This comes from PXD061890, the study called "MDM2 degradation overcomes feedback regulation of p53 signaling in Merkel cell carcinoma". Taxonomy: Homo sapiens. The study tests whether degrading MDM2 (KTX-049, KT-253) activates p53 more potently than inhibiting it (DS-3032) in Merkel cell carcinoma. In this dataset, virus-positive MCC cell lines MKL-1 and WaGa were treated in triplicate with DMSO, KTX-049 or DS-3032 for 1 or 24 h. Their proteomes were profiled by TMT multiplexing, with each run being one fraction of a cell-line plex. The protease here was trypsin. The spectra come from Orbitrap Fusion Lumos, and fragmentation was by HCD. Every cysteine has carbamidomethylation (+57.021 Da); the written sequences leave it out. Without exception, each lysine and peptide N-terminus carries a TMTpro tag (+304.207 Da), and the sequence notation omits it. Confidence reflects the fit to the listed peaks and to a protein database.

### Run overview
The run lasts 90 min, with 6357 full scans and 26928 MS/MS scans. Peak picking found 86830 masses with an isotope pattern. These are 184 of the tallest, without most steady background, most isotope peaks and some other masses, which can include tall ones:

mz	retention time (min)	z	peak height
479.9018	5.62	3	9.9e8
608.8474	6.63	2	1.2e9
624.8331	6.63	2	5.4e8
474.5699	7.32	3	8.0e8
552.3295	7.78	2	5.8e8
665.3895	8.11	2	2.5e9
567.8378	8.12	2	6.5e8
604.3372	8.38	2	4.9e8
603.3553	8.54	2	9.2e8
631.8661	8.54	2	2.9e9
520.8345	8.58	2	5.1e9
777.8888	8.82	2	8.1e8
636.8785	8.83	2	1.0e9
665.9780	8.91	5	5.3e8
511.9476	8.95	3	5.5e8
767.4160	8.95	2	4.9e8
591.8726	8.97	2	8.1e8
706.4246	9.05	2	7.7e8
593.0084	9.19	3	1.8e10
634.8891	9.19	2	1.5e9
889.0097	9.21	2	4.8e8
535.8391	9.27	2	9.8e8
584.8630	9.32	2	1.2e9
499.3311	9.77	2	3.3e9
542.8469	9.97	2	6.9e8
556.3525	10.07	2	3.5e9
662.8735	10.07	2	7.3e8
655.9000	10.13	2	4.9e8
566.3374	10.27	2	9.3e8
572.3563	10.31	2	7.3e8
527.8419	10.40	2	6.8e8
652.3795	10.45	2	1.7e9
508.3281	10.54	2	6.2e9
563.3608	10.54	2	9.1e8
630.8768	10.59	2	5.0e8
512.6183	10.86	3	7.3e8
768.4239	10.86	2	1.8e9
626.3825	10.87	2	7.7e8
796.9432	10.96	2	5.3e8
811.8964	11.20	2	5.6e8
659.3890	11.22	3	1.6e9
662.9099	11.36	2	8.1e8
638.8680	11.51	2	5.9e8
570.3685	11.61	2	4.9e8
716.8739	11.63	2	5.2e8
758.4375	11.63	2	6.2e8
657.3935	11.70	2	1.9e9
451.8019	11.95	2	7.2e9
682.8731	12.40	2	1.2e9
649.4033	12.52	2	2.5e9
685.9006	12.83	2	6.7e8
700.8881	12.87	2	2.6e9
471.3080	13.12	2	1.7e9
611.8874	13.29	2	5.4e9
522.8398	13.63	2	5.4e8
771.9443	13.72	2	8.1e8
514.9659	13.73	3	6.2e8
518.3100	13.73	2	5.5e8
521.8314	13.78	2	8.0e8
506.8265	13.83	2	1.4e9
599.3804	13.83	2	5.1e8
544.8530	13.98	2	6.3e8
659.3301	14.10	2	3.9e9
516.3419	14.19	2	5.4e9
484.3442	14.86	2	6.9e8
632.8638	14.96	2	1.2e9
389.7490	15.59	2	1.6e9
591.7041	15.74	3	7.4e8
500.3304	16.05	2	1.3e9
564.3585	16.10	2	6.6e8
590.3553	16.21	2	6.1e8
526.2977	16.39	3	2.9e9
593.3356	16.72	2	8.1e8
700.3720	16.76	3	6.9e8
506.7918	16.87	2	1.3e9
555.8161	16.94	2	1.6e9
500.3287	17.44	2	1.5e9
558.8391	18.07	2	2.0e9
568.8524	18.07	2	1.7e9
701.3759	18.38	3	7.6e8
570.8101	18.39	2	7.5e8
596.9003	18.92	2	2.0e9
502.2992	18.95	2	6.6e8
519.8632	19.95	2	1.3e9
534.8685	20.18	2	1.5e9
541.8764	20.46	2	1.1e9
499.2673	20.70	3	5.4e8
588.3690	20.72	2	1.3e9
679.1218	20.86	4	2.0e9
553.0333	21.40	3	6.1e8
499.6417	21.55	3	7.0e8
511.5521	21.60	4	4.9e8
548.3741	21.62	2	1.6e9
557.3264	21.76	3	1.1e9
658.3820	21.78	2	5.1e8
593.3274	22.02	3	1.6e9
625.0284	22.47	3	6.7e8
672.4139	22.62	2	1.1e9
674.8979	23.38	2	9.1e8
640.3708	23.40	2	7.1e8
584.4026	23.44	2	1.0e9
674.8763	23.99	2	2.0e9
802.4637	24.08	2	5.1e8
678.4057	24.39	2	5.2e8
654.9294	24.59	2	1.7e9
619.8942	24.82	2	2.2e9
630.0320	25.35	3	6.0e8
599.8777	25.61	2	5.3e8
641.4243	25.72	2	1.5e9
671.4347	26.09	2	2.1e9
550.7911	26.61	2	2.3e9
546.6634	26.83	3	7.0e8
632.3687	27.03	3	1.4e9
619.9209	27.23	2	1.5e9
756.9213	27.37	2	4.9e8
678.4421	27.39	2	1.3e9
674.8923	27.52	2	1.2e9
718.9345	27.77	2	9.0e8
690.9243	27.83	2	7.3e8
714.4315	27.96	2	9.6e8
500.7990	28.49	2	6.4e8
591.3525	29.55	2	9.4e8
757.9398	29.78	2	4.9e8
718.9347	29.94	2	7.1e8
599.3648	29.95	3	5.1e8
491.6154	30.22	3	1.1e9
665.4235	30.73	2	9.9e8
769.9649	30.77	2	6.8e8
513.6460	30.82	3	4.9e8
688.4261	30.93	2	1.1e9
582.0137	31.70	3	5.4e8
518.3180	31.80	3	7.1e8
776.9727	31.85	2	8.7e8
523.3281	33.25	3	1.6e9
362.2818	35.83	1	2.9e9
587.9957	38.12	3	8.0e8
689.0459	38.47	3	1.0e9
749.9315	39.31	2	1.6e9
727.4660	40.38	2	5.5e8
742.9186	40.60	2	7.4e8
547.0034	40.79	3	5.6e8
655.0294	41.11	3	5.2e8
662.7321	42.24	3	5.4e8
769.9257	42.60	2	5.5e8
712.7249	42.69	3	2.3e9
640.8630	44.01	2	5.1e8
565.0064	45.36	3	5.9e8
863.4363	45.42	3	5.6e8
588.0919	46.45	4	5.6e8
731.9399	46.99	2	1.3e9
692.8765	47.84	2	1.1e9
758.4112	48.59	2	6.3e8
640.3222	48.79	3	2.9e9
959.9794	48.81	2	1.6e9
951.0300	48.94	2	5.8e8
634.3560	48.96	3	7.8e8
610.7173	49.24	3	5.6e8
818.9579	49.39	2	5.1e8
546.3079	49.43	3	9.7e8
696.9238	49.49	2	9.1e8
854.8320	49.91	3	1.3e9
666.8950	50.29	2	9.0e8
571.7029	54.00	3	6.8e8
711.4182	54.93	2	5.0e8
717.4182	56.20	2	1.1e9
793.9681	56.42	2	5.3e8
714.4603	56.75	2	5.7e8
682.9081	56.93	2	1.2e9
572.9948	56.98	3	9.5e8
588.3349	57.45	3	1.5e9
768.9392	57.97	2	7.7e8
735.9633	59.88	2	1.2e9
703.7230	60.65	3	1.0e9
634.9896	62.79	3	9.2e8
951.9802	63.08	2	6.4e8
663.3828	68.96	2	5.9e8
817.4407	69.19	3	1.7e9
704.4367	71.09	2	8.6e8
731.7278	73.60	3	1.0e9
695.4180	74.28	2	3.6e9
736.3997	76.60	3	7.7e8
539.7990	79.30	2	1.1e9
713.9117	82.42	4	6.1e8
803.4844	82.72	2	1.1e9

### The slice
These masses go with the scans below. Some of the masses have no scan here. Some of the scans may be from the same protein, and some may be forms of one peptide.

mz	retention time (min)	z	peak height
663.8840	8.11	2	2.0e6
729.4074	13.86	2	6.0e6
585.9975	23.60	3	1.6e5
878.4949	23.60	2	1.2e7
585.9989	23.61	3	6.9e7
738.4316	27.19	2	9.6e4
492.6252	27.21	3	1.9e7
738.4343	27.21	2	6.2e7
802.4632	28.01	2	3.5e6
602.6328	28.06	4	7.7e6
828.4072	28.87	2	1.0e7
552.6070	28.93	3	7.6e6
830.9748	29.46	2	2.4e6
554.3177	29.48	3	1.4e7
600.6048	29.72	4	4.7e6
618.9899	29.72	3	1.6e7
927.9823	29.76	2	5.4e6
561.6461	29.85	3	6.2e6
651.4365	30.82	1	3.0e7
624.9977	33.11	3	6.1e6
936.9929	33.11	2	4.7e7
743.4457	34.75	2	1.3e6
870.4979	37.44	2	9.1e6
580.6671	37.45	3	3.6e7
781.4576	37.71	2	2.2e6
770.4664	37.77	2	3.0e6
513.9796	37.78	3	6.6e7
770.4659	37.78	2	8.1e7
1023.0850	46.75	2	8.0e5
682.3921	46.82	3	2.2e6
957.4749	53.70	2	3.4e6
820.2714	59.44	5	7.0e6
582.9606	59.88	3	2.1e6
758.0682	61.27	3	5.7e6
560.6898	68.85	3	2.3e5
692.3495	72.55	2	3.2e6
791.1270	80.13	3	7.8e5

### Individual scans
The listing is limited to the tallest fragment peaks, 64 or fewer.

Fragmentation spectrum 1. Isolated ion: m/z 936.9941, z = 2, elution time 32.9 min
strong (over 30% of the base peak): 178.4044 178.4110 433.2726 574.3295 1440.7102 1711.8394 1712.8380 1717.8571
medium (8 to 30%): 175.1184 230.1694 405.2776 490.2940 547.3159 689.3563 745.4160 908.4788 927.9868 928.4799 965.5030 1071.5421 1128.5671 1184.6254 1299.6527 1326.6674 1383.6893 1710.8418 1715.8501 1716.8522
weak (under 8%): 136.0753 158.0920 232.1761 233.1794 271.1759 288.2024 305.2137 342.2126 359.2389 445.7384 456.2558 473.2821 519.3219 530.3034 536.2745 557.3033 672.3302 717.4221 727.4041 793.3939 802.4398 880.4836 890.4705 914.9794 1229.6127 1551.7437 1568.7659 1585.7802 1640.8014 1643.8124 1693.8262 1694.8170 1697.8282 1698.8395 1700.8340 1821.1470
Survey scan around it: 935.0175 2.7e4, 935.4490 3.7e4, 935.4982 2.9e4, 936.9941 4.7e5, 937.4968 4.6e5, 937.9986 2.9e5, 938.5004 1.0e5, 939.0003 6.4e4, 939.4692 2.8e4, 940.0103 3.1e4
Suggested sequence: QGGPTYYIDTNALR
Probability: 99%
Alternative assignments: none close
From: Actin-like protein 6A (ACTL6A, O96019)
Identified fragments: imm(Y) = 136.0753 | y1-17 = 158.0920 | y1 = 175.1184 | y2-17 = 271.1759 | y2 = 288.2024 | whole tag = 305.2137 | y3-17 = 342.2126 | y3 = 359.2389 | a1 = 405.2776 | b1 = 433.2726 | y4-17 = 456.2558 | y4 = 473.2821 | b2 = 490.2940 | a3 = 519.3219 | b3 = 547.3159 | y5-17 = 557.3033 | y5 = 574.3295 | y6-17 = 672.3302 | y6 = 689.3563 | a5 = 717.4221 | b5-18 = 727.4041 | b5 = 745.4160 | y7 = 802.4398 | a6 = 880.4836 | b6-18 = 890.4705 | b6 = 908.4788 | p-18^2 = 927.9868 | p-17^2 = 928.4799 | y8 = 965.5030 | b7 = 1071.5421 | y9 = 1128.5671 | b8 = 1184.6254 | y10 = 1229.6127 | b9 = 1299.6527 | y11 = 1326.6674 | y12 = 1383.6893 | y13 = 1440.7102 | b12-17 = 1568.7659 | b12 = 1585.7802

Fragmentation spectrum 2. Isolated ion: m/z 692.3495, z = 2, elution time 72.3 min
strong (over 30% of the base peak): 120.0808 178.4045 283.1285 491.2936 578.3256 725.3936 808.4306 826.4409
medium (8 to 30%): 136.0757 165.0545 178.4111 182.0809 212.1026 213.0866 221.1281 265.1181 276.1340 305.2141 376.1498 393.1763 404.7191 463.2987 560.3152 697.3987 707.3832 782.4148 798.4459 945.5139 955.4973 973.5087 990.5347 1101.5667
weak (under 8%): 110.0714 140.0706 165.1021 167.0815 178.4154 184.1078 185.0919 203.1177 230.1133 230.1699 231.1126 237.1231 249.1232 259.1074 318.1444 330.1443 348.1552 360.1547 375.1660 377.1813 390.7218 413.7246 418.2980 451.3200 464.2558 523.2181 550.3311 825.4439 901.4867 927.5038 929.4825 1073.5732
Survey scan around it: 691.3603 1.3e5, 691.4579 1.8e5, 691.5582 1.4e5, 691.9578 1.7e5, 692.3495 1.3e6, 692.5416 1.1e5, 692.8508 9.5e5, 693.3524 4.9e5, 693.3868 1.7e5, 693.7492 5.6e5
Suggested sequence: WSFTFQTY
Probability: 99%
Alternative assignments: none close
From: Deoxycytidine kinase (DCK, P27707)
Identified fragments: imm(F) = 120.0808 | imm(Y) = 136.0757 | y1 = 182.0809 | QT-18 internal = 212.1026 | FT-28 internal = 221.1281 | QT internal = 230.1133 | FT-18 internal = 231.1126 | FT internal = 249.1232 | y2-18 = 265.1181 | FQ internal = 276.1340 | y2 = 283.1285 | whole tag = 305.2141 | TFQ internal = 377.1813 | y3-18 = 393.1763 | a1 = 463.2987 | b1 = 491.2936 | a2 = 550.3311 | b2-18 = 560.3152 | b2 = 578.3256 | a3 = 697.3987 | b3-18 = 707.3832 | b3 = 725.3936 | a4 = 798.4459 | b4-18 = 808.4306 | b4 = 826.4409 | a5 = 945.5139 | b5-18 = 955.4973 | b5 = 973.5087 | a6 = 1073.5732 | b6 = 1101.5667

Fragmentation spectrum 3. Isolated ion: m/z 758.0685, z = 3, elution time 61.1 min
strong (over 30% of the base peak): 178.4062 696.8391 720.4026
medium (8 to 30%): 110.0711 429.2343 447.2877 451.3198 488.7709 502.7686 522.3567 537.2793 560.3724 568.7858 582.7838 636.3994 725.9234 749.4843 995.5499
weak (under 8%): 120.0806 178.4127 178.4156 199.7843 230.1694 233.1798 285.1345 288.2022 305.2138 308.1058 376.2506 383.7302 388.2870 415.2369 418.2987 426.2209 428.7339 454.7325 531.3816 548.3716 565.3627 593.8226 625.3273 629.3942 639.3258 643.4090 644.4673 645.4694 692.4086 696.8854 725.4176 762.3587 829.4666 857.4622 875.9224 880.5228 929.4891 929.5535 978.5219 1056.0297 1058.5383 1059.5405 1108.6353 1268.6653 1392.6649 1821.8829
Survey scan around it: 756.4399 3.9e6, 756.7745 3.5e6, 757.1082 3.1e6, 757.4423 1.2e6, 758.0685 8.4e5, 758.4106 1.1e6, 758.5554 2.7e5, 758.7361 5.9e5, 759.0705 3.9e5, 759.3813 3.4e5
Suggested sequence: AALCHFCIDMLNAK
Probability: 99%
Alternative assignments: none close
From: Alpha-soluble NSF attachment protein (NAPA, P54920)
Identified fragments: imm(H) = 110.0711 | imm(F) = 120.0806 | HF internal = 285.1345 | whole tag = 305.2138 | FC internal = 308.1058 | b1 = 376.2506 | b5^2 = 429.2343 | b2 = 447.2877 | y1 = 451.3198 | b6^2 = 502.7686 | y2 = 522.3567 | b3 = 560.3724 | b7^2 = 582.7838 | y3 = 636.3994 | b8^2 = 639.3258 | a4 = 692.4086 | b9^2 = 696.8391 | b4 = 720.4026 | y4 = 749.4843 | b10^2 = 762.3587 | a5 = 829.4666 | b5 = 857.4622 | b12^2 = 875.9224 | y5 = 880.5228 | y6-17 = 978.5219 | y6 = 995.5499 | y7 = 1108.6353 | y8 = 1268.6653 | b9 = 1392.6649 | b13 = 1821.8829

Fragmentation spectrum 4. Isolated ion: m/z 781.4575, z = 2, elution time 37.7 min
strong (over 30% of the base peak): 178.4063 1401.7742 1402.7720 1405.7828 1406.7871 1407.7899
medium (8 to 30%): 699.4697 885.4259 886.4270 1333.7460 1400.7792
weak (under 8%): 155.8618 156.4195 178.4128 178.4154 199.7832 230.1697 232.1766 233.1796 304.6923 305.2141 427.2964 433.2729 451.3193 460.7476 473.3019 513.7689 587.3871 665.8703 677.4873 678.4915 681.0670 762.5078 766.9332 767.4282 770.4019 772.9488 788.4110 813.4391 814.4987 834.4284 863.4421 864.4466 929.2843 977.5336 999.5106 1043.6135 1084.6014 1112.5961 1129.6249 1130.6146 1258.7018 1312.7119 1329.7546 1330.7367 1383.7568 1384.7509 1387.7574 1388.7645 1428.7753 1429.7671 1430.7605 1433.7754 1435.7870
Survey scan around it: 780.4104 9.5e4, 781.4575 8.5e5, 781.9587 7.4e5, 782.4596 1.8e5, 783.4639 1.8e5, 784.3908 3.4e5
Suggested sequence: QSVEDILK, carrying a sodium ion in place of a proton (+21.982 Da) at an undetermined site
Probability: 35%
Alternative assignments: other (confidence 65%)
From: Phosphoglucomutase-1 (PGM1, P36871), if the peptide is right
Identified fragments: whole tag = 305.2141 | b1 = 433.2729 | y1 = 451.3193 | y3 = 677.4873 | p-17^2 = 772.9488 | y4 = 814.4987 | b5 = 885.4259

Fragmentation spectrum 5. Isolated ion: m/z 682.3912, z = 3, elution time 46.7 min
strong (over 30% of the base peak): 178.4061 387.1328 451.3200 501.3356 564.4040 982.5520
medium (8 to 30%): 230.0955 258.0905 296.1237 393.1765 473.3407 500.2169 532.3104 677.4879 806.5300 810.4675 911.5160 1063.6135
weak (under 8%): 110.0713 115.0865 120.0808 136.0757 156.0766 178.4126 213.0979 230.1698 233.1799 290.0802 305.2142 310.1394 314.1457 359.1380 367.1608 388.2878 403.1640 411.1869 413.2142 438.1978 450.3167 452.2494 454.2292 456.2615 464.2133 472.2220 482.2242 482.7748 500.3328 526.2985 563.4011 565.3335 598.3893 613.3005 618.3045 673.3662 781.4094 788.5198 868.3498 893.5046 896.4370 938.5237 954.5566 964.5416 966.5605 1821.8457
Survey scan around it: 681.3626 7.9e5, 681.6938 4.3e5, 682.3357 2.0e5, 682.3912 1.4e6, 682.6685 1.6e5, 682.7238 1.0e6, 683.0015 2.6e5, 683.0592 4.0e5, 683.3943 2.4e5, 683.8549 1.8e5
Suggested sequence: PVPPDTAPCEILK
Probability: 99%
Alternative assignments: none close
From: Kinetochore-associated protein 1 (KNTC1, P50748)
Identified fragments: PC-28 internal = 230.0955 | PC internal = 258.0905 | CE internal = 290.0802 | whole tag = 305.2142 | PPD internal = 310.1394 | PCE internal = 387.1328 | CEI internal = 403.1640 | PPDT internal = 411.1869 | y1 = 451.3200 | a2 = 473.3407 | PPDTA internal = 482.2242 | PCEI internal = 500.2169 | b2 = 501.3356 | y6^2 = 532.3104 | y2 = 564.4040 | b3 = 598.3893 | PCEIL internal = 613.3005 | y3 = 677.4879 | y4-18 = 788.5198 | y4 = 806.5300 | b5 = 810.4675 | b6-18 = 893.5046 | b6 = 911.5160 | a7 = 954.5566 | b7-18 = 964.5416 | y5 = 966.5605 | b7 = 982.5520 | y6 = 1063.6135

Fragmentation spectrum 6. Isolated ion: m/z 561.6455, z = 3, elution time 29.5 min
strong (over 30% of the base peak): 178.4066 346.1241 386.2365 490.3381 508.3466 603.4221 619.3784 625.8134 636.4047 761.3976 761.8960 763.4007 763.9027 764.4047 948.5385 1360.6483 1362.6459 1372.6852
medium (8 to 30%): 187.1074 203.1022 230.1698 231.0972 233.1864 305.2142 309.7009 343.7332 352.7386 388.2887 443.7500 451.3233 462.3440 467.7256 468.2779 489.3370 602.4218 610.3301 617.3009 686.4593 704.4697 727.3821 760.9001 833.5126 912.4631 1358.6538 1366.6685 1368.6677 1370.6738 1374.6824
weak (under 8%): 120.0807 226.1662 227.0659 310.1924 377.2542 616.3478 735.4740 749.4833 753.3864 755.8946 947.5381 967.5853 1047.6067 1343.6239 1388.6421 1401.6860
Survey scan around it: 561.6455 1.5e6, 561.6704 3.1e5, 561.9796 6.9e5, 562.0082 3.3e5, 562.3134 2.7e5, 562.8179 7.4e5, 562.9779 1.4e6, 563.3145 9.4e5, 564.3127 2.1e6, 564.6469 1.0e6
Suggested sequence: YLSEDIANK with a sodium ion in place of a proton (+21.982 Da); the site is not settled
Probability: 40%
Alternative assignments: other (confidence 60%)
From: 2-hydroxyacylsphingosine 1-beta-galactosyltransferase (UGT8, Q16880), if the peptide is right
Identified fragments: y1^2 = 226.1662 | whole tag = 305.2142 | y3-17^2 = 310.1924 | y5^2 = 443.7500 | y1 = 451.3233 | b1 = 468.2779 | y3-17 = 619.3784 | y3 = 636.4047 | y4 = 749.4833

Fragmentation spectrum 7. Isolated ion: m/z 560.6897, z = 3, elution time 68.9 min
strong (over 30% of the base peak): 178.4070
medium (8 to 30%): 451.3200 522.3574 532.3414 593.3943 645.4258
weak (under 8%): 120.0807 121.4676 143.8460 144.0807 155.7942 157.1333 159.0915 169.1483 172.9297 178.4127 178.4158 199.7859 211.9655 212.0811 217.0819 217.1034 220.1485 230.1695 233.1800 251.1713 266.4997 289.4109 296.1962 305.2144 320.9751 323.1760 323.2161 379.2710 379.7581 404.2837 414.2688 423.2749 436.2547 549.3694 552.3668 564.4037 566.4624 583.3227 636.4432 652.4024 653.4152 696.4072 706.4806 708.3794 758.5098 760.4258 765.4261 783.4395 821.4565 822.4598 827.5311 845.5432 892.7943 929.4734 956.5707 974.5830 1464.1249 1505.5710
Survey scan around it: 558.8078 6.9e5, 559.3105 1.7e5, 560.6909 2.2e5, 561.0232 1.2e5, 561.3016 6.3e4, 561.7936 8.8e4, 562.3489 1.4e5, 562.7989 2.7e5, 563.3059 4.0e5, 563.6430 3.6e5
Suggested sequence: VQLISELAAK
Probability: 99%
Alternative assignments: none close
From: Leucine-rich repeat and coiled-coil domain-containing protein 1 (LRRCC1, Q9C099)
Identified fragments: whole tag = 305.2144 | b1 = 404.2837 | y1 = 451.3200 | y2 = 522.3574 | b2 = 532.3414 | y3 = 593.3943 | b3 = 645.4258 | y4 = 706.4806 | b4 = 758.5098 | b5-18 = 827.5311 | b5 = 845.5432 | b6-18 = 956.5707 | b6 = 974.5830

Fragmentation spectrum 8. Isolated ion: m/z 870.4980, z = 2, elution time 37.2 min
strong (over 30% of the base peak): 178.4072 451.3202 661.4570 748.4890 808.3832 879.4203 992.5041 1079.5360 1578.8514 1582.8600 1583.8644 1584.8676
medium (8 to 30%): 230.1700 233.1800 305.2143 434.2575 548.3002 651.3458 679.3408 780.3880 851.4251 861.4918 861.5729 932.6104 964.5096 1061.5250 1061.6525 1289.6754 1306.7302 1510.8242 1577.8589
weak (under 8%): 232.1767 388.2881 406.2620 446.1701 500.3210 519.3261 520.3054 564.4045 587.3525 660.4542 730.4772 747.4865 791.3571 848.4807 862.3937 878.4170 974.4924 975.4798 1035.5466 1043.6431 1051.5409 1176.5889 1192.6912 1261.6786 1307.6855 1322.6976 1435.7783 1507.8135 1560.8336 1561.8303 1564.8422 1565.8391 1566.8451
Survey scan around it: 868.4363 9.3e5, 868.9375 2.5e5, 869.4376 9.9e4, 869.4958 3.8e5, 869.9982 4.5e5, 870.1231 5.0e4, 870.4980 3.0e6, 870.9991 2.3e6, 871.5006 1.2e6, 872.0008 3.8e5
Suggested sequence: ENMEAISPLK
Probability: 99%
Alternative assignments: none close
From: Actin-like protein 6A (ACTL6A, O96019)
Identified fragments: whole tag = 305.2143 | a1 = 406.2620 | b1 = 434.2575 | NMEA internal = 446.1701 | y1 = 451.3202 | a2 = 520.3054 | b2 = 548.3002 | y2 = 564.4045 | a3 = 651.3458 | y3 = 661.4570 | b3 = 679.3408 | y4-18 = 730.4772 | y4 = 748.4890 | a4 = 780.3880 | b4-17 = 791.3571 | b4 = 808.3832 | a5 = 851.4251 | p-18^2 = 861.4918 | y5 = 861.5729 | b5-17 = 862.3937 | b5 = 879.4203 | y6 = 932.6104 | a6 = 964.5096 | b6-18 = 974.4924 | b6-17 = 975.4798 | b6 = 992.5041 | y7-18 = 1043.6431 | a7 = 1051.5409 | b7-18 = 1061.5250 | y7 = 1061.6525 | b7 = 1079.5360 | b8 = 1176.5889 | y8 = 1192.6912 | a9 = 1261.6786 | b9 = 1289.6754 | y9 = 1306.7302

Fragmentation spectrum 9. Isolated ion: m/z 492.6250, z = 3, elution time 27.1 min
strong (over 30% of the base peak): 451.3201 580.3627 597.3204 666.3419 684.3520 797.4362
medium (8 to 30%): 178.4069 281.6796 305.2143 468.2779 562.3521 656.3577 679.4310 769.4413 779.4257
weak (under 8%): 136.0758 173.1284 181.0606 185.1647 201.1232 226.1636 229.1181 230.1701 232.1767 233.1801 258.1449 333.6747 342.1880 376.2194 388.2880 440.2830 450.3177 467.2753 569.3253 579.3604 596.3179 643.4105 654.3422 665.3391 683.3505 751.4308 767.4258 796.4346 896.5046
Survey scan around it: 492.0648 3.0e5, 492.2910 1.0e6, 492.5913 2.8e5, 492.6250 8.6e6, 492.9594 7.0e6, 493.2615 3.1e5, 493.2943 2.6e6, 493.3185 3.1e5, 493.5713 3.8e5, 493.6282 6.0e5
Suggested sequence: YESLVEK
Probability: 99%
Alternative assignments: none close
From: Deoxycytidine kinase (DCK, P27707)
Identified fragments: imm(Y) = 136.0758 | SL-28 internal = 173.1284 | SL internal = 201.1232 | y1^2 = 226.1636 | VE internal = 229.1181 | y2-18^2 = 281.6796 | whole tag = 305.2143 | y1 = 451.3201 | b1 = 468.2779 | y2-18 = 562.3521 | a2 = 569.3253 | y2 = 580.3627 | b2 = 597.3204 | a3 = 656.3577 | b3-18 = 666.3419 | y3 = 679.4310 | b3 = 684.3520 | a4 = 769.4413 | b4-18 = 779.4257 | b4 = 797.4362 | b5 = 896.5046

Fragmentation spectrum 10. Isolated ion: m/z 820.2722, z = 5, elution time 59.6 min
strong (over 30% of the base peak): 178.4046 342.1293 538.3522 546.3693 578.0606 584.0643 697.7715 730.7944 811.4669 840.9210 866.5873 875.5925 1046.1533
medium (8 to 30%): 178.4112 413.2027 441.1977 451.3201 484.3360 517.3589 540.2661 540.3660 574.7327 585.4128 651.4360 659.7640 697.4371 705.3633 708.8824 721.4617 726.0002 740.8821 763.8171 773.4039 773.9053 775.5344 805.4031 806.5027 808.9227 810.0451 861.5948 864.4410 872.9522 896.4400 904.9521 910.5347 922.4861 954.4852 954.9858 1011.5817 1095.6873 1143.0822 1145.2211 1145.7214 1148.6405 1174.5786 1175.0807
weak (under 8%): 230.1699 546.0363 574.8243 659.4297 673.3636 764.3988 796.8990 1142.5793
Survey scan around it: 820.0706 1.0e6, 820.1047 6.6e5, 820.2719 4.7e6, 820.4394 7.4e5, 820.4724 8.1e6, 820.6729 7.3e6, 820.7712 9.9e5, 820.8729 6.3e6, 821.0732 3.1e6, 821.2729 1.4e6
Suggested sequence: KKPALVSIPEDVVQAEAGGM[Oxidation]HTVCLSK
Probability: 99%
Alternative assignments: none close
From: Regulator of chromosome condensation (RCC1, P18754)
Identified fragments: PED internal = 342.1293 | PEDV internal = 441.1977 | y1 = 451.3201 | b5^3 = 484.3360 | b6^3 = 517.3589 | y2 = 538.3522 | PEDVV internal = 540.2661 | b7^3 = 546.3693 | y7^2 = 574.8243 | b8^3 = 584.0643 | b2^2 = 585.4128 | y3 = 651.4360 | b10^3 = 659.4297 | b10^3+i = 659.7640 | y10-64^2 = 673.3636 | b11^3 = 697.7715 | y10^2 = 705.3633 | y11-64^2 = 708.8824 | b5^2 = 726.0002 | b12^3 = 730.7944 | y11^2 = 740.8821 | b13^3 = 763.8171 | y12-64^2 = 773.4039 | y12-64^2+i = 773.9053 | b6^2 = 775.5344 | y12^2 = 805.4031 | b14^3 = 806.5027 | y13-64^2 = 808.9227 | b7-18^2 = 810.0451 | y4 = 811.4669 | y13^2 = 840.9210 | b8-18^2 = 866.5873 | y14-64^2 = 872.9522 | b8^2 = 875.5925 | y14-17^2 = 896.4400 | y14^2 = 904.9521 | y5 = 910.5347 | y15-64^2 = 922.4861 | y15^2 = 954.4852 | y15^2+i = 954.9858 | y6 = 1011.5817 | b11^2 = 1046.1533 | b12^2 = 1095.6873 | y19-64^2 = 1142.5793 | y19-64^2+i = 1143.0822 | b13^2 = 1145.2211 | b13^2+i = 1145.7214 | y7 = 1148.6405 | y19^2 = 1174.5786 | y19^2+i = 1175.0807

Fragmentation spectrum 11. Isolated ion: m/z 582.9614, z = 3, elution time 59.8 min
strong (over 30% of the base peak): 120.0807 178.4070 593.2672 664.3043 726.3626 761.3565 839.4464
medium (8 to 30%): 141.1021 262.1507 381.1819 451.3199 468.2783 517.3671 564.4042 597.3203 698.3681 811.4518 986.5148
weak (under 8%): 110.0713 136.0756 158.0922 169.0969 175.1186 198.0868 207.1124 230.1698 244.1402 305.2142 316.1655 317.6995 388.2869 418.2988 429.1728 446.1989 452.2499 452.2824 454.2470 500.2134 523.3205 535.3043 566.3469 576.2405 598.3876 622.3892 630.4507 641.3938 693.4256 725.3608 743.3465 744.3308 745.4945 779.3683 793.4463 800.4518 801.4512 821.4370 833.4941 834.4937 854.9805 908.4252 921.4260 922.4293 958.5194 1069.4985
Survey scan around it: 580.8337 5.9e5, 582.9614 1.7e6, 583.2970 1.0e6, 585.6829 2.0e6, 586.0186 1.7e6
Suggested sequence: YEELFPAFS[Dehydrated]DSR
Probability: 45%
Alternative assignments: YEELFPAFSD[Dehydrated]SR (confidence 45%)
From: Alpha-soluble NSF attachment protein (NAPA, P54920)
Identified fragments, taking the likeliest candidate: imm(F) = 120.0807 | imm(Y) = 136.0756 | PA-28 internal = 141.1021 | y1-17 = 158.0922 | PA internal = 169.0969 | y1 = 175.1186 | y2-18 = 244.1402 | y2 = 262.1507 | whole tag = 305.2142 | FPA internal = 316.1655 | y7^2 = 381.1819 | y4-17 = 429.1728 | y4 = 446.1989 | b1 = 468.2783 | PAFS[Dehydrated]D internal = 500.2134 | y5-17 = 576.2405 | y5 = 593.2672 | b2 = 597.3203 | y6 = 664.3043 | a3 = 698.3681 | b3 = 726.3626 | y7-18 = 743.3465 | y7-17 = 744.3308 | y7 = 761.3565 | a4 = 811.4518 | b4-18 = 821.4370 | b4 = 839.4464 | y8 = 908.4252 | a5 = 958.5194 | b5 = 986.5148

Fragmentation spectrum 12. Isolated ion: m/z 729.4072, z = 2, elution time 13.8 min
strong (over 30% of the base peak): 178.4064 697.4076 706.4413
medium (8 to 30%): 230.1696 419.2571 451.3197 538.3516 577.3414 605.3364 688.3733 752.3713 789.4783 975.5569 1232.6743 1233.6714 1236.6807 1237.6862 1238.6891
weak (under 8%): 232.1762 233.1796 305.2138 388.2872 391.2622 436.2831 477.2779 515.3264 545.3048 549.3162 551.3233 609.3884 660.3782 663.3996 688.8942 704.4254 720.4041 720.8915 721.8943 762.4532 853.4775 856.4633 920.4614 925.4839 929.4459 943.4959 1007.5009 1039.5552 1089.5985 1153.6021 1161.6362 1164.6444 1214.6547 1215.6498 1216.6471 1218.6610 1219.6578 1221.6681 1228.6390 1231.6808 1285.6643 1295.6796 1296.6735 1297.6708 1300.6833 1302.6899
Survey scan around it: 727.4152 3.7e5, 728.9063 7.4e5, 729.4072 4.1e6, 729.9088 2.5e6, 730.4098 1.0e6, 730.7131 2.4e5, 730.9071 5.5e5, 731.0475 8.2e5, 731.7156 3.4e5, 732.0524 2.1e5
Suggested sequence: NWM[Oxidation]PASK
Probability: 99%
Alternative assignments: none close
From: Homer protein homolog 2 (HOMER2, Q9NSB8)
Identified fragments: whole tag = 305.2138 | a1 = 391.2622 | b1 = 419.2571 | y1 = 451.3197 | y2 = 538.3516 | a2 = 577.3414 | b2 = 605.3364 | y3 = 609.3884 | b3-64 = 688.3733 | p-64^2 = 697.4076 | y4 = 706.4413 | p-18^2 = 720.4041 | p-17^2 = 720.8915 | b3 = 752.3713 | y5-64 = 789.4783 | y5 = 853.4775 | b5-64 = 856.4633 | b5 = 920.4614 | b6-64 = 943.4959 | y6-64 = 975.5569 | b6 = 1007.5009 | y6 = 1039.5552

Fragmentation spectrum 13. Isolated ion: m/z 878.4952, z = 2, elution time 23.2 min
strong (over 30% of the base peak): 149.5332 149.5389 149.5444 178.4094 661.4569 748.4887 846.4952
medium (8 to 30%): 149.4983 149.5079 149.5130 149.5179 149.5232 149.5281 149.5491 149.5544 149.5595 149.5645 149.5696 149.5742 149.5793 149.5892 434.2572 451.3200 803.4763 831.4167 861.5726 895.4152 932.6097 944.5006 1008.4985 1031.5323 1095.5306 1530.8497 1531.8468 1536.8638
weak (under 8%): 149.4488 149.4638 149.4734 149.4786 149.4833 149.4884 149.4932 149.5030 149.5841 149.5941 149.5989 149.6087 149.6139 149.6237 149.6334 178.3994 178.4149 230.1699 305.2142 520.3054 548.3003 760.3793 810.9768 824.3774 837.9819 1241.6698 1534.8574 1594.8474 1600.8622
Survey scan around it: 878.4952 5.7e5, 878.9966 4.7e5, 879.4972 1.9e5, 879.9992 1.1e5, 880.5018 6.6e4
Relative to scan 8, the neutral mass is about 15.99 Da heavier. The peaks in common include that scan's b1, b2, y1, y3, y4, y5 and y6. Shifted by that mass: that scan's b4 to 824.3774, b5 to 895.4152, b6 to 1008.4985, b7 to 1095.5306.
Suggested sequence: ENM[Oxidation]EAISPLK
Probability: 99%
Alternative assignments: none close
From: Actin-like protein 6A (ACTL6A, O96019)
Identified fragments: whole tag = 305.2142 | b1 = 434.2572 | y1 = 451.3200 | a2 = 520.3054 | b2 = 548.3003 | y3 = 661.4569 | y4 = 748.4887 | b4-64 = 760.3793 | b4 = 824.3774 | b5-64 = 831.4167 | p-64^2 = 846.4952 | y5 = 861.5726 | b5 = 895.4152 | y6 = 932.6097 | b6-64 = 944.5006 | b6 = 1008.4985 | b7-64 = 1031.5323 | b7 = 1095.5306 | b9-64 = 1241.6698

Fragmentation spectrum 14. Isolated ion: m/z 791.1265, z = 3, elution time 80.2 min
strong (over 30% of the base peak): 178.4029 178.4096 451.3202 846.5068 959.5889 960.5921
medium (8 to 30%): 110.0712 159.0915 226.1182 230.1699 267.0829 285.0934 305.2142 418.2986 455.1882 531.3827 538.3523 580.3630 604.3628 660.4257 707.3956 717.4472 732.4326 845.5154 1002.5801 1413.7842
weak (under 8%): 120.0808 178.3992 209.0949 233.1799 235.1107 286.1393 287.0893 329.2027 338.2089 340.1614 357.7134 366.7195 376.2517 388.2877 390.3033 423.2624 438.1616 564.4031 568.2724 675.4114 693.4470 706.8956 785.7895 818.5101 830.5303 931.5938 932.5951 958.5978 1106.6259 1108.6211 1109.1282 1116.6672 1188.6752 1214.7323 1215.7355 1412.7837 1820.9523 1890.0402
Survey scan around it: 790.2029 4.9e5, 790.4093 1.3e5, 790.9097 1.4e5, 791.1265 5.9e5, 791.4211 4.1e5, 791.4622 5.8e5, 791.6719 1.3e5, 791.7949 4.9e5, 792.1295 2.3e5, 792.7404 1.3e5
Suggested sequence: LIEWLPQNDLLGHSK
Probability: 99%
Alternative assignments: none close
From: 2-hydroxyacylsphingosine 1-beta-galactosyltransferase (UGT8, Q16880)
Identified fragments: imm(H) = 110.0712 | imm(W) = 159.0915 | whole tag = 305.2142 | y3-18^2 = 329.2027 | y3^2 = 338.2089 | PQN internal = 340.1614 | y4-18^2 = 357.7134 | y4^2 = 366.7195 | a1 = 390.3033 | b1 = 418.2986 | y5^2 = 423.2624 | y1 = 451.3202 | PQND internal = 455.1882 | b2 = 531.3827 | y2 = 538.3523 | PQNDL internal = 568.2724 | b3 = 660.4257 | y3 = 675.4114 | y10^2 = 706.8956 | y4 = 732.4326 | a4 = 818.5101 | y5 = 845.5154 | b4 = 846.5068 | a5 = 931.5938 | a5+i = 932.5951 | y6 = 958.5978 | b5 = 959.5889 | b5+i = 960.5921 | y10 = 1412.7837

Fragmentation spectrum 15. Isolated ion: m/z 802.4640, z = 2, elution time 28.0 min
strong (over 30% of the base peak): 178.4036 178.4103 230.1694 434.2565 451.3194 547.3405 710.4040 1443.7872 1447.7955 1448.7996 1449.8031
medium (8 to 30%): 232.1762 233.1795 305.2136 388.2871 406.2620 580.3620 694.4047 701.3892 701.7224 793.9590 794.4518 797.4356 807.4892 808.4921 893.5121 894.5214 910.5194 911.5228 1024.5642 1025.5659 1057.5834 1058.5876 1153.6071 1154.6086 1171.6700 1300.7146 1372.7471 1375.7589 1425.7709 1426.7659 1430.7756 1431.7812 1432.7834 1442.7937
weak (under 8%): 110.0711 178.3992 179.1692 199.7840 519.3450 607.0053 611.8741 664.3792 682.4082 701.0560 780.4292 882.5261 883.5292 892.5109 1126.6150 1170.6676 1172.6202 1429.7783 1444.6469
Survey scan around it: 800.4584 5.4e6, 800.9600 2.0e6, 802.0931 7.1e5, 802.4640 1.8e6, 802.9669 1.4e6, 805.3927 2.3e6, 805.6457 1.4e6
Suggested sequence: ELYSLNEK
Probability: 99%
Alternative assignments: none close
From: Mitochondrial calcium uniporter regulator 1 (MCUR1, Q96AQ8)
Identified fragments: whole tag = 305.2136 | a1 = 406.2620 | b1 = 434.2565 | y1 = 451.3194 | a2 = 519.3450 | b2 = 547.3405 | y2 = 580.3620 | a3 = 682.4082 | y3 = 694.4047 | b3 = 710.4040 | b4 = 797.4356 | y4 = 807.4892 | a5 = 882.5261 | b5-18 = 892.5109 | y5 = 894.5214 | b5 = 910.5194 | b6 = 1024.5642 | y6 = 1057.5834 | b7 = 1153.6071 | y7 = 1170.6676

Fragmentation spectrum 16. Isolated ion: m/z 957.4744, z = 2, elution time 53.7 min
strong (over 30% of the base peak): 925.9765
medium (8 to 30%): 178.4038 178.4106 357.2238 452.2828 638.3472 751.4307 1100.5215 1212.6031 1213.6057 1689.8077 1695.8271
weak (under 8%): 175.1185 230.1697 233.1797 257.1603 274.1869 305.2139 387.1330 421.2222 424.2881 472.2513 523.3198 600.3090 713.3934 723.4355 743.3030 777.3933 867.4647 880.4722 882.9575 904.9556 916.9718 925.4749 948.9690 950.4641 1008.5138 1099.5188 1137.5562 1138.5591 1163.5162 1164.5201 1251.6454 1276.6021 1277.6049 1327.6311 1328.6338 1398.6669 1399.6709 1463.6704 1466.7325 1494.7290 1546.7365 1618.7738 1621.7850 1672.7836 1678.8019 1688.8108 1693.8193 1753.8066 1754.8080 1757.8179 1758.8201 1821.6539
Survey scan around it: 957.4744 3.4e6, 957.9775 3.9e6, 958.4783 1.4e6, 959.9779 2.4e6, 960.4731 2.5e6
Suggested sequence: FADLPCELQDM[Oxidation]VR
Probability: 99%
Alternative assignments: none close
From: Tight junction-associated protein 1 (TJAP1, Q5JTD0)
Identified fragments: y1 = 175.1185 | y2-17 = 257.1603 | y2 = 274.1869 | whole tag = 305.2139 | y3-64 = 357.2238 | PCE internal = 387.1330 | y3 = 421.2222 | a1 = 424.2881 | b1 = 452.2828 | y4-64 = 472.2513 | b2 = 523.3198 | y5-64 = 600.3090 | b3 = 638.3472 | y6-64 = 713.3934 | a4 = 723.4355 | PCELQD internal = 743.3030 | b4 = 751.4307 | y6 = 777.3933 | p-64^2 = 925.4749 | p-17^2 = 948.9690 | b6 = 1008.5138 | y9-64 = 1099.5188 | b7 = 1137.5562 | b7+i = 1138.5591 | y9 = 1163.5162 | y10-64 = 1212.6031 | y10 = 1276.6021 | y11-64 = 1327.6311 | y12-64 = 1398.6669

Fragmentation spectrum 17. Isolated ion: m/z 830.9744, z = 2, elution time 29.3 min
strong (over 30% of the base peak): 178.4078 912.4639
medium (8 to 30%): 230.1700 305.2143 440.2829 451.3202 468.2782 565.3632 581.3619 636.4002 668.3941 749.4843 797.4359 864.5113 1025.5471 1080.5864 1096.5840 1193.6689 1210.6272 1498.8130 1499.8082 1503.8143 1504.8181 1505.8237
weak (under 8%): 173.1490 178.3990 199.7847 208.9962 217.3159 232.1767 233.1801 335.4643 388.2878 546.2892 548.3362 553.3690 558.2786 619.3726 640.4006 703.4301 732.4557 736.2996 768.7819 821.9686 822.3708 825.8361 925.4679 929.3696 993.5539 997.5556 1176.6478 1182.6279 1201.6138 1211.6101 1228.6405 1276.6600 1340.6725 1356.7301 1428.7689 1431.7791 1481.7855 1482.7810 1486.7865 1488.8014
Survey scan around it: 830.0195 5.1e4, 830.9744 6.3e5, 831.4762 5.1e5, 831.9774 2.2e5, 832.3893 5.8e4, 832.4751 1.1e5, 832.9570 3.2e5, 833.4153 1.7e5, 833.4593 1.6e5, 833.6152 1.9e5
Suggested sequence: YLSEDIANK
Probability: 99%
Alternative assignments: none close
From: 2-hydroxyacylsphingosine 1-beta-galactosyltransferase (UGT8, Q16880)
Identified fragments: whole tag = 305.2143 | a1 = 440.2829 | y1 = 451.3202 | b1 = 468.2782 | y2-17 = 548.3362 | a2 = 553.3690 | y2 = 565.3632 | b2 = 581.3619 | y3-17 = 619.3726 | y3 = 636.4002 | a3 = 640.4006 | b3 = 668.3941 | y4-17 = 732.4557 | y4 = 749.4843 | b4 = 797.4359 | p-18^2 = 821.9686 | y5 = 864.5113 | b5 = 912.4639 | y6 = 993.5539 | a6 = 997.5556 | b6 = 1025.5471 | y7 = 1080.5864 | b7 = 1096.5840 | y8-17 = 1176.6478 | a8 = 1182.6279 | y8 = 1193.6689 | b8 = 1210.6272

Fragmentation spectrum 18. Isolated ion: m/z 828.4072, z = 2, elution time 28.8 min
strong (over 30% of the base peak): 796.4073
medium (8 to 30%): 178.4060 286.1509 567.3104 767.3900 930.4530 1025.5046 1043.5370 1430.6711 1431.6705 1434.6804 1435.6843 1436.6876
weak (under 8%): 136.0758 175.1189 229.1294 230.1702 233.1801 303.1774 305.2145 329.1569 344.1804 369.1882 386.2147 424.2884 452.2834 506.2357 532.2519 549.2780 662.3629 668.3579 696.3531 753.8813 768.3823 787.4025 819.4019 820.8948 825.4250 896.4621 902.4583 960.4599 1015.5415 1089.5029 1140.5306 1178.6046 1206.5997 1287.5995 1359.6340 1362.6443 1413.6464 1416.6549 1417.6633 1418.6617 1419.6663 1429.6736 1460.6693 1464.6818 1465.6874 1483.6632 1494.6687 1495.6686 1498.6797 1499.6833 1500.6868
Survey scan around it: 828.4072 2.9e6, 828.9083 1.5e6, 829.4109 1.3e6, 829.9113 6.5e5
Suggested sequence: FDEAYIYM[Oxidation]QR
Probability: 99%
Alternative assignments: none close
From: Tetratricopeptide repeat protein 19, mitochondrial (TTC19, Q6DKK2)
Identified fragments: imm(Y) = 136.0758 | y1 = 175.1189 | y2-17 = 286.1509 | y2 = 303.1774 | whole tag = 305.2145 | y3-64 = 386.2147 | a1 = 424.2884 | b1 = 452.2834 | y4-64 = 549.2780 | b2 = 567.3104 | y5-64 = 662.3629 | a3 = 668.3579 | b3 = 696.3531 | b4 = 767.3900 | p-64^2 = 796.4073 | p-18^2 = 819.4019 | y6-64 = 825.4250 | y7-64 = 896.4621 | a5 = 902.4583 | b5 = 930.4530 | y7 = 960.4599 | a6 = 1015.5415 | y8-64 = 1025.5046 | b6 = 1043.5370 | y8 = 1089.5029 | y9-64 = 1140.5306 | a7 = 1178.6046 | b7 = 1206.5997

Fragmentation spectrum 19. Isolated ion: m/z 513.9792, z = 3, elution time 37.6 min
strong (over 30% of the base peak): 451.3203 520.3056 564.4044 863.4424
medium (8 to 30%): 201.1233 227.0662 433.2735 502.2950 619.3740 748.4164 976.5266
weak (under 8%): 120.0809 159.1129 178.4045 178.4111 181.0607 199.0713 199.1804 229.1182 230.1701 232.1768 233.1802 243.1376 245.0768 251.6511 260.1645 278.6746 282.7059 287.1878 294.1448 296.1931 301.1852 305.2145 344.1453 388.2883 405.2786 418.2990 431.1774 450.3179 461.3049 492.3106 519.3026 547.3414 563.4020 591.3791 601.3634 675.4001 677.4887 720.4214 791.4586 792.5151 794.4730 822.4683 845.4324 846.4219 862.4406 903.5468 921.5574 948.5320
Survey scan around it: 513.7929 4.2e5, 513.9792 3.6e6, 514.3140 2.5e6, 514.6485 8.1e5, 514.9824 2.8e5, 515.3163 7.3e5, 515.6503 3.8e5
Suggested sequence: QSVEDILK
Probability: 99%
Alternative assignments: none close
From: Phosphoglucomutase-1 (PGM1, P36871)
Identified fragments: VE-28 internal = 201.1233 | ED-18 internal = 227.0662 | VE internal = 229.1182 | ED internal = 245.0768 | y2^2 = 282.7059 | whole tag = 305.2145 | VED internal = 344.1453 | a1 = 405.2786 | SVED internal = 431.1774 | b1 = 433.2735 | y1 = 451.3203 | a2 = 492.3106 | b2-18 = 502.2950 | b2 = 520.3056 | y2 = 564.4044 | a3 = 591.3791 | b3-18 = 601.3634 | b3 = 619.3740 | y3 = 677.4887 | a4 = 720.4214 | b4 = 748.4164 | y4 = 792.5151 | b5-18 = 845.4324 | b5-17 = 846.4219 | b5 = 863.4424 | y5-18 = 903.5468 | y5 = 921.5574 | a6 = 948.5320 | b6 = 976.5266

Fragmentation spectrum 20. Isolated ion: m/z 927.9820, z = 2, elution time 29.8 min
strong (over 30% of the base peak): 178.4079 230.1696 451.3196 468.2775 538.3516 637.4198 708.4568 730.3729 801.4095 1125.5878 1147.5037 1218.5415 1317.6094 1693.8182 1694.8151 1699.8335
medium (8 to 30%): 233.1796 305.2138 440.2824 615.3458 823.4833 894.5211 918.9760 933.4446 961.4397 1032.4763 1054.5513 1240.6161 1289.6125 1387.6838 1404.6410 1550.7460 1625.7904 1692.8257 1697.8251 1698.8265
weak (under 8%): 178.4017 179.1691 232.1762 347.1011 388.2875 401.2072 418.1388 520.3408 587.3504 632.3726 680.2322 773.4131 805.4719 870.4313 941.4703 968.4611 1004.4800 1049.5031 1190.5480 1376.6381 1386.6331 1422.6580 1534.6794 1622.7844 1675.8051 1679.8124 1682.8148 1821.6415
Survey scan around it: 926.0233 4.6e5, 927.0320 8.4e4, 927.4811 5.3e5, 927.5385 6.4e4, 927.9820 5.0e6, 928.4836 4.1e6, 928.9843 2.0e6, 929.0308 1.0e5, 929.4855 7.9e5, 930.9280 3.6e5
Suggested sequence: YFDACADAVSK
Probability: 99%
Alternative assignments: none close
From: Ceramide transfer protein (CERT1, Q9Y5P4)
Identified fragments: whole tag = 305.2138 | DAC internal = 347.1011 | DACA internal = 418.1388 | a1 = 440.2824 | y1 = 451.3196 | b1 = 468.2775 | y2-18 = 520.3408 | y2 = 538.3516 | a2 = 587.3504 | b2 = 615.3458 | y3 = 637.4198 | y4 = 708.4568 | b3 = 730.3729 | a4 = 773.4131 | b4 = 801.4095 | y5-18 = 805.4719 | y5 = 823.4833 | y6 = 894.5211 | p-18^2 = 918.9760 | a5 = 933.4446 | b5 = 961.4397 | a6 = 1004.4800 | b6 = 1032.4763 | y7 = 1054.5513 | y8 = 1125.5878 | b7 = 1147.5037 | a8 = 1190.5480 | b8 = 1218.5415 | y9 = 1240.6161 | a9 = 1289.6125 | b9 = 1317.6094 | a10 = 1376.6381 | b10-18 = 1386.6331 | y10 = 1387.6838 | b10 = 1404.6410

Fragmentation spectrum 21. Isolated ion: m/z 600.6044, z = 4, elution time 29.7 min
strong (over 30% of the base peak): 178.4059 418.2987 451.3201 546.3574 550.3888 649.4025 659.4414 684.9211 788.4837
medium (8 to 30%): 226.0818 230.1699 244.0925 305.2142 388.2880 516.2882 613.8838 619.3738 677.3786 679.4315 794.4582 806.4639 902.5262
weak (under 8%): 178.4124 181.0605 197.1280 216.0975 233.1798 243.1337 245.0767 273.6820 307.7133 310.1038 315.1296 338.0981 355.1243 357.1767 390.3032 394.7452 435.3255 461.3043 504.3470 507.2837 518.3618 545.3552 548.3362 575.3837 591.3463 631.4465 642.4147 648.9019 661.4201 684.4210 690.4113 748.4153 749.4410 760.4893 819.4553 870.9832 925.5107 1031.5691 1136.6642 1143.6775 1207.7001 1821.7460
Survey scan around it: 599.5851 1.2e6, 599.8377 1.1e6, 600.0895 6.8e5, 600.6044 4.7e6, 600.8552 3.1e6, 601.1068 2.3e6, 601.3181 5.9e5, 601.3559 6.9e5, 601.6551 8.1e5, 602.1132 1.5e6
Suggested sequence: LQIENEAAKDEVK
Probability: 99%
Alternative assignments: none close
From: Kinesin heavy chain isoform 5C (KIF5C, O60282)
Identified fragments: EN-28 internal = 216.0975 | EN-18 internal = 226.0818 | IE internal = 243.1337 | EN internal = 244.0925 | DE internal = 245.0767 | whole tag = 305.2142 | NEA internal = 315.1296 | IEN internal = 357.1767 | a1 = 390.3032 | b1 = 418.2987 | y1 = 451.3201 | AK internal = 504.3470 | a2 = 518.3618 | b2 = 546.3574 | KD internal = 548.3362 | y2 = 550.3888 | AAK internal = 575.3837 | y5^2 = 613.8838 | AKD internal = 619.3738 | a3 = 631.4465 | b3-17 = 642.4147 | y6^2 = 649.4025 | b3 = 659.4414 | y3-18 = 661.4201 | KDE internal = 677.3786 | y3 = 679.4315 | y7^2 = 684.9211 | AAKD internal = 690.4113 | AKDE internal = 748.4153 | y8^2 = 749.4410 | a4 = 760.4893 | b4 = 788.4837 | y4 = 794.4582 | y9^2 = 806.4639 | y10^2 = 870.9832 | b5 = 902.5262 | b11^2 = 925.5107 | b6 = 1031.5691

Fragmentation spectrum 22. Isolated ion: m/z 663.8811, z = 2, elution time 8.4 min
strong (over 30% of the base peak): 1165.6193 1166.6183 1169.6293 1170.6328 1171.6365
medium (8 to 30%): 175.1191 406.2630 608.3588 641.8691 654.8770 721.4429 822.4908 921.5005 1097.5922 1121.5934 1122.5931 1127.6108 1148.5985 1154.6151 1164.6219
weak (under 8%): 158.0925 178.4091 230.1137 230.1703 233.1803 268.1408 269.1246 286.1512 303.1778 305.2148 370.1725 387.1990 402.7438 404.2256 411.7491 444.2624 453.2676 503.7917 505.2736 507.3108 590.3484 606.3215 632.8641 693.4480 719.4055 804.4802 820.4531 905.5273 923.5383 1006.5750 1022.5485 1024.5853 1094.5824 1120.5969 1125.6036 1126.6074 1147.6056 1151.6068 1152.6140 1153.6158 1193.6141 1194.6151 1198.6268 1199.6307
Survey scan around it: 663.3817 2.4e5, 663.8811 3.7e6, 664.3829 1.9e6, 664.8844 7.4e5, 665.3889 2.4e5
Suggested sequence: TTTLTTTQR
Probability: 99%
Alternative assignments: none close
From: Kinesin heavy chain isoform 5C (KIF5C, O60282)
Identified fragments: y1-17 = 158.0925 | y1 = 175.1191 | y2-17 = 286.1512 | y2 = 303.1778 | whole tag = 305.2148 | y3-17 = 387.1990 | y3 = 404.2256 | b1 = 406.2630 | y4 = 505.2736 | b2 = 507.3108 | b3-18 = 590.3484 | y5 = 606.3215 | b3 = 608.3588 | p-18^2 = 654.8770 | a4 = 693.4480 | y6 = 719.4055 | b4 = 721.4429 | b5-18 = 804.4802 | y7 = 820.4531 | b5 = 822.4908 | b6-18 = 905.5273 | y8 = 921.5005 | b6 = 923.5383 | b7-18 = 1006.5750 | b7 = 1024.5853

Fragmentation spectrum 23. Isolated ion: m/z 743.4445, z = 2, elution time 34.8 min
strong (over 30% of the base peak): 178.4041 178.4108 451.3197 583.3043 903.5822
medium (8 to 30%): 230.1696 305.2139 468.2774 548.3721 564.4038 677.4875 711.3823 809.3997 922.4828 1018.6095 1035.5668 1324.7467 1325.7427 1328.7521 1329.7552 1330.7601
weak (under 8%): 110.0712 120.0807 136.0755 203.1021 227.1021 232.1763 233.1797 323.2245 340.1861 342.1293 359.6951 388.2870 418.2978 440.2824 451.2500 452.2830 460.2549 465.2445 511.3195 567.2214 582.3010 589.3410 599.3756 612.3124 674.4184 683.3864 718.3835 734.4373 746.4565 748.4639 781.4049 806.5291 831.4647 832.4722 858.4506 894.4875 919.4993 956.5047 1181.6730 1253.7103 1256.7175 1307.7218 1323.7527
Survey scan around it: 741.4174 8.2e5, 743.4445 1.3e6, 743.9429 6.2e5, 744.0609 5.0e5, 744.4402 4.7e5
Suggested sequence: YDPEILK
Probability: 45%
Alternative assignments: YDPELIK (confidence 45%)
From: Protein KIBRA (WWC1, Q8IX03) (or a close relative)
Identified fragments, taking the likeliest candidate: imm(Y) = 136.0755 | PE internal = 227.1021 | whole tag = 305.2139 | PEI internal = 340.1861 | DPE internal = 342.1293 | a1 = 440.2824 | y1 = 451.3197 | b1 = 468.2774 | y2 = 564.4038 | b2 = 583.3043 | y3 = 677.4875 | p-18^2 = 734.4373 | a4 = 781.4049 | y4 = 806.5291 | b4 = 809.3997 | a5 = 894.4875 | y5 = 903.5822 | b5 = 922.4828 | y6 = 1018.6095 | b6 = 1035.5668

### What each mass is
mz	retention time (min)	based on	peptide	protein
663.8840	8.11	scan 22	TTTLTTTQR	KIF5C
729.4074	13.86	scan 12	NWM[Oxidation]PASK	HOMER2
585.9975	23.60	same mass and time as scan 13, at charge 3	ENM[Oxidation]EAISPLK	ACTL6A
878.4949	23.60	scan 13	ENM[Oxidation]EAISPLK	ACTL6A
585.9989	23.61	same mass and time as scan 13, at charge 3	ENM[Oxidation]EAISPLK	ACTL6A
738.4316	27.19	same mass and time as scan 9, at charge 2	YESLVEK	DCK
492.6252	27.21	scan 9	YESLVEK	DCK
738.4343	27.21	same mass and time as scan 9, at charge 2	YESLVEK	DCK
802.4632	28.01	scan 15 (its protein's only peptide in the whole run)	ELYSLNEK	MCUR1 (rests on one peptide)
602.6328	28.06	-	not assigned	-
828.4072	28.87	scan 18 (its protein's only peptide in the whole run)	FDEAYIYM[Oxidation]QR	TTC19 (rests on one peptide)
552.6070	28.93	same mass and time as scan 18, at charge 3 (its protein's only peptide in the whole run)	FDEAYIYM[Oxidation]QR	TTC19 (rests on one peptide)
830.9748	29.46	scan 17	YLSEDIANK	UGT8
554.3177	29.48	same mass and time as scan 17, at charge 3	YLSEDIANK	UGT8
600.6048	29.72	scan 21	LQIENEAAKDEVK	KIF5C
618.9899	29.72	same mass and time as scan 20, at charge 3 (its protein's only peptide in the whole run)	YFDACADAVSK	CERT1 (rests on one peptide)
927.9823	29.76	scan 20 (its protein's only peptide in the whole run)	YFDACADAVSK	CERT1 (rests on one peptide)
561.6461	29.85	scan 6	YLSEDIANK + a sodium ion in place of a proton (+21.982 Da) (site open) (only a guess)	UGT8, if the peptide is right
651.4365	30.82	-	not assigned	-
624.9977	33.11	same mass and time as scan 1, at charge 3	QGGPTYYIDTNALR	ACTL6A
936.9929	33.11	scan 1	QGGPTYYIDTNALR	ACTL6A
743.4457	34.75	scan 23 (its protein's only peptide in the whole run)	YDPEILK (I or L uncertain)	WWC1 (or a close relative) (rests on one peptide)
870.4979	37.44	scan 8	ENMEAISPLK	ACTL6A
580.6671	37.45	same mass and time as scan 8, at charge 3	ENMEAISPLK	ACTL6A
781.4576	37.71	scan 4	QSVEDILK plus a sodium ion in place of a proton (+21.982 Da), site not determined (only a guess)	PGM1, if the peptide is right
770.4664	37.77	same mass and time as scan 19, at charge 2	QSVEDILK	PGM1
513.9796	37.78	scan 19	QSVEDILK	PGM1
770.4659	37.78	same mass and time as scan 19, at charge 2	QSVEDILK	PGM1
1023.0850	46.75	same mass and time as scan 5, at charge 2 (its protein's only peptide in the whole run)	PVPPDTAPCEILK	KNTC1 (rests on one peptide)
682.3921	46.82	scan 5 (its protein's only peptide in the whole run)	PVPPDTAPCEILK	KNTC1 (rests on one peptide)
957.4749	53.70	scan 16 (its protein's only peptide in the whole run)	FADLPCELQDM[Oxidation]VR	TJAP1 (rests on one peptide)
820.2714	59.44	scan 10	KKPALVSIPEDVVQAEAGGM[Oxidation]HTVCLSK	RCC1
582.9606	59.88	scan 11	YEELFPAFS[Dehydrated]DSR (site uncertain)	NAPA
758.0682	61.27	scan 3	AALCHFCIDMLNAK	NAPA
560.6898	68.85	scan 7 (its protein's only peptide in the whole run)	VQLISELAAK	LRRCC1 (rests on one peptide)
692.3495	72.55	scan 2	WSFTFQTY	DCK
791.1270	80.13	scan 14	LIEWLPQNDLLGHSK	UGT8

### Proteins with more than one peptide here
- Scans 1, 8 and 13: 2 peptides of Actin-like protein 6A (ACTL6A, O96019). These scans cover residues 63-76 and 80-89 of its 429 residues.
- Scans 2 and 9: 2 peptides of Deoxycytidine kinase (DCK, P27707). These scans cover residues 92-99 and 246-252 of its 260 residues.
- Scans 3 and 11: 2 peptides of Alpha-soluble NSF attachment protein (NAPA, P54920). These scans cover residues 209-222 and 228-239 of its 295 residues.
- Scans 14 and 17: 2 peptides of 2-hydroxyacylsphingosine 1-beta-galactosyltransferase (UGT8, Q16880). These scans cover residues 299-307 and 337-351 of its 541 residues. Scan 6 may belong here too.
- Scans 21 and 22: 2 peptides of Kinesin heavy chain isoform 5C (KIF5C, O60282). These scans cover residues 473-485 and 523-531 of its 957 residues.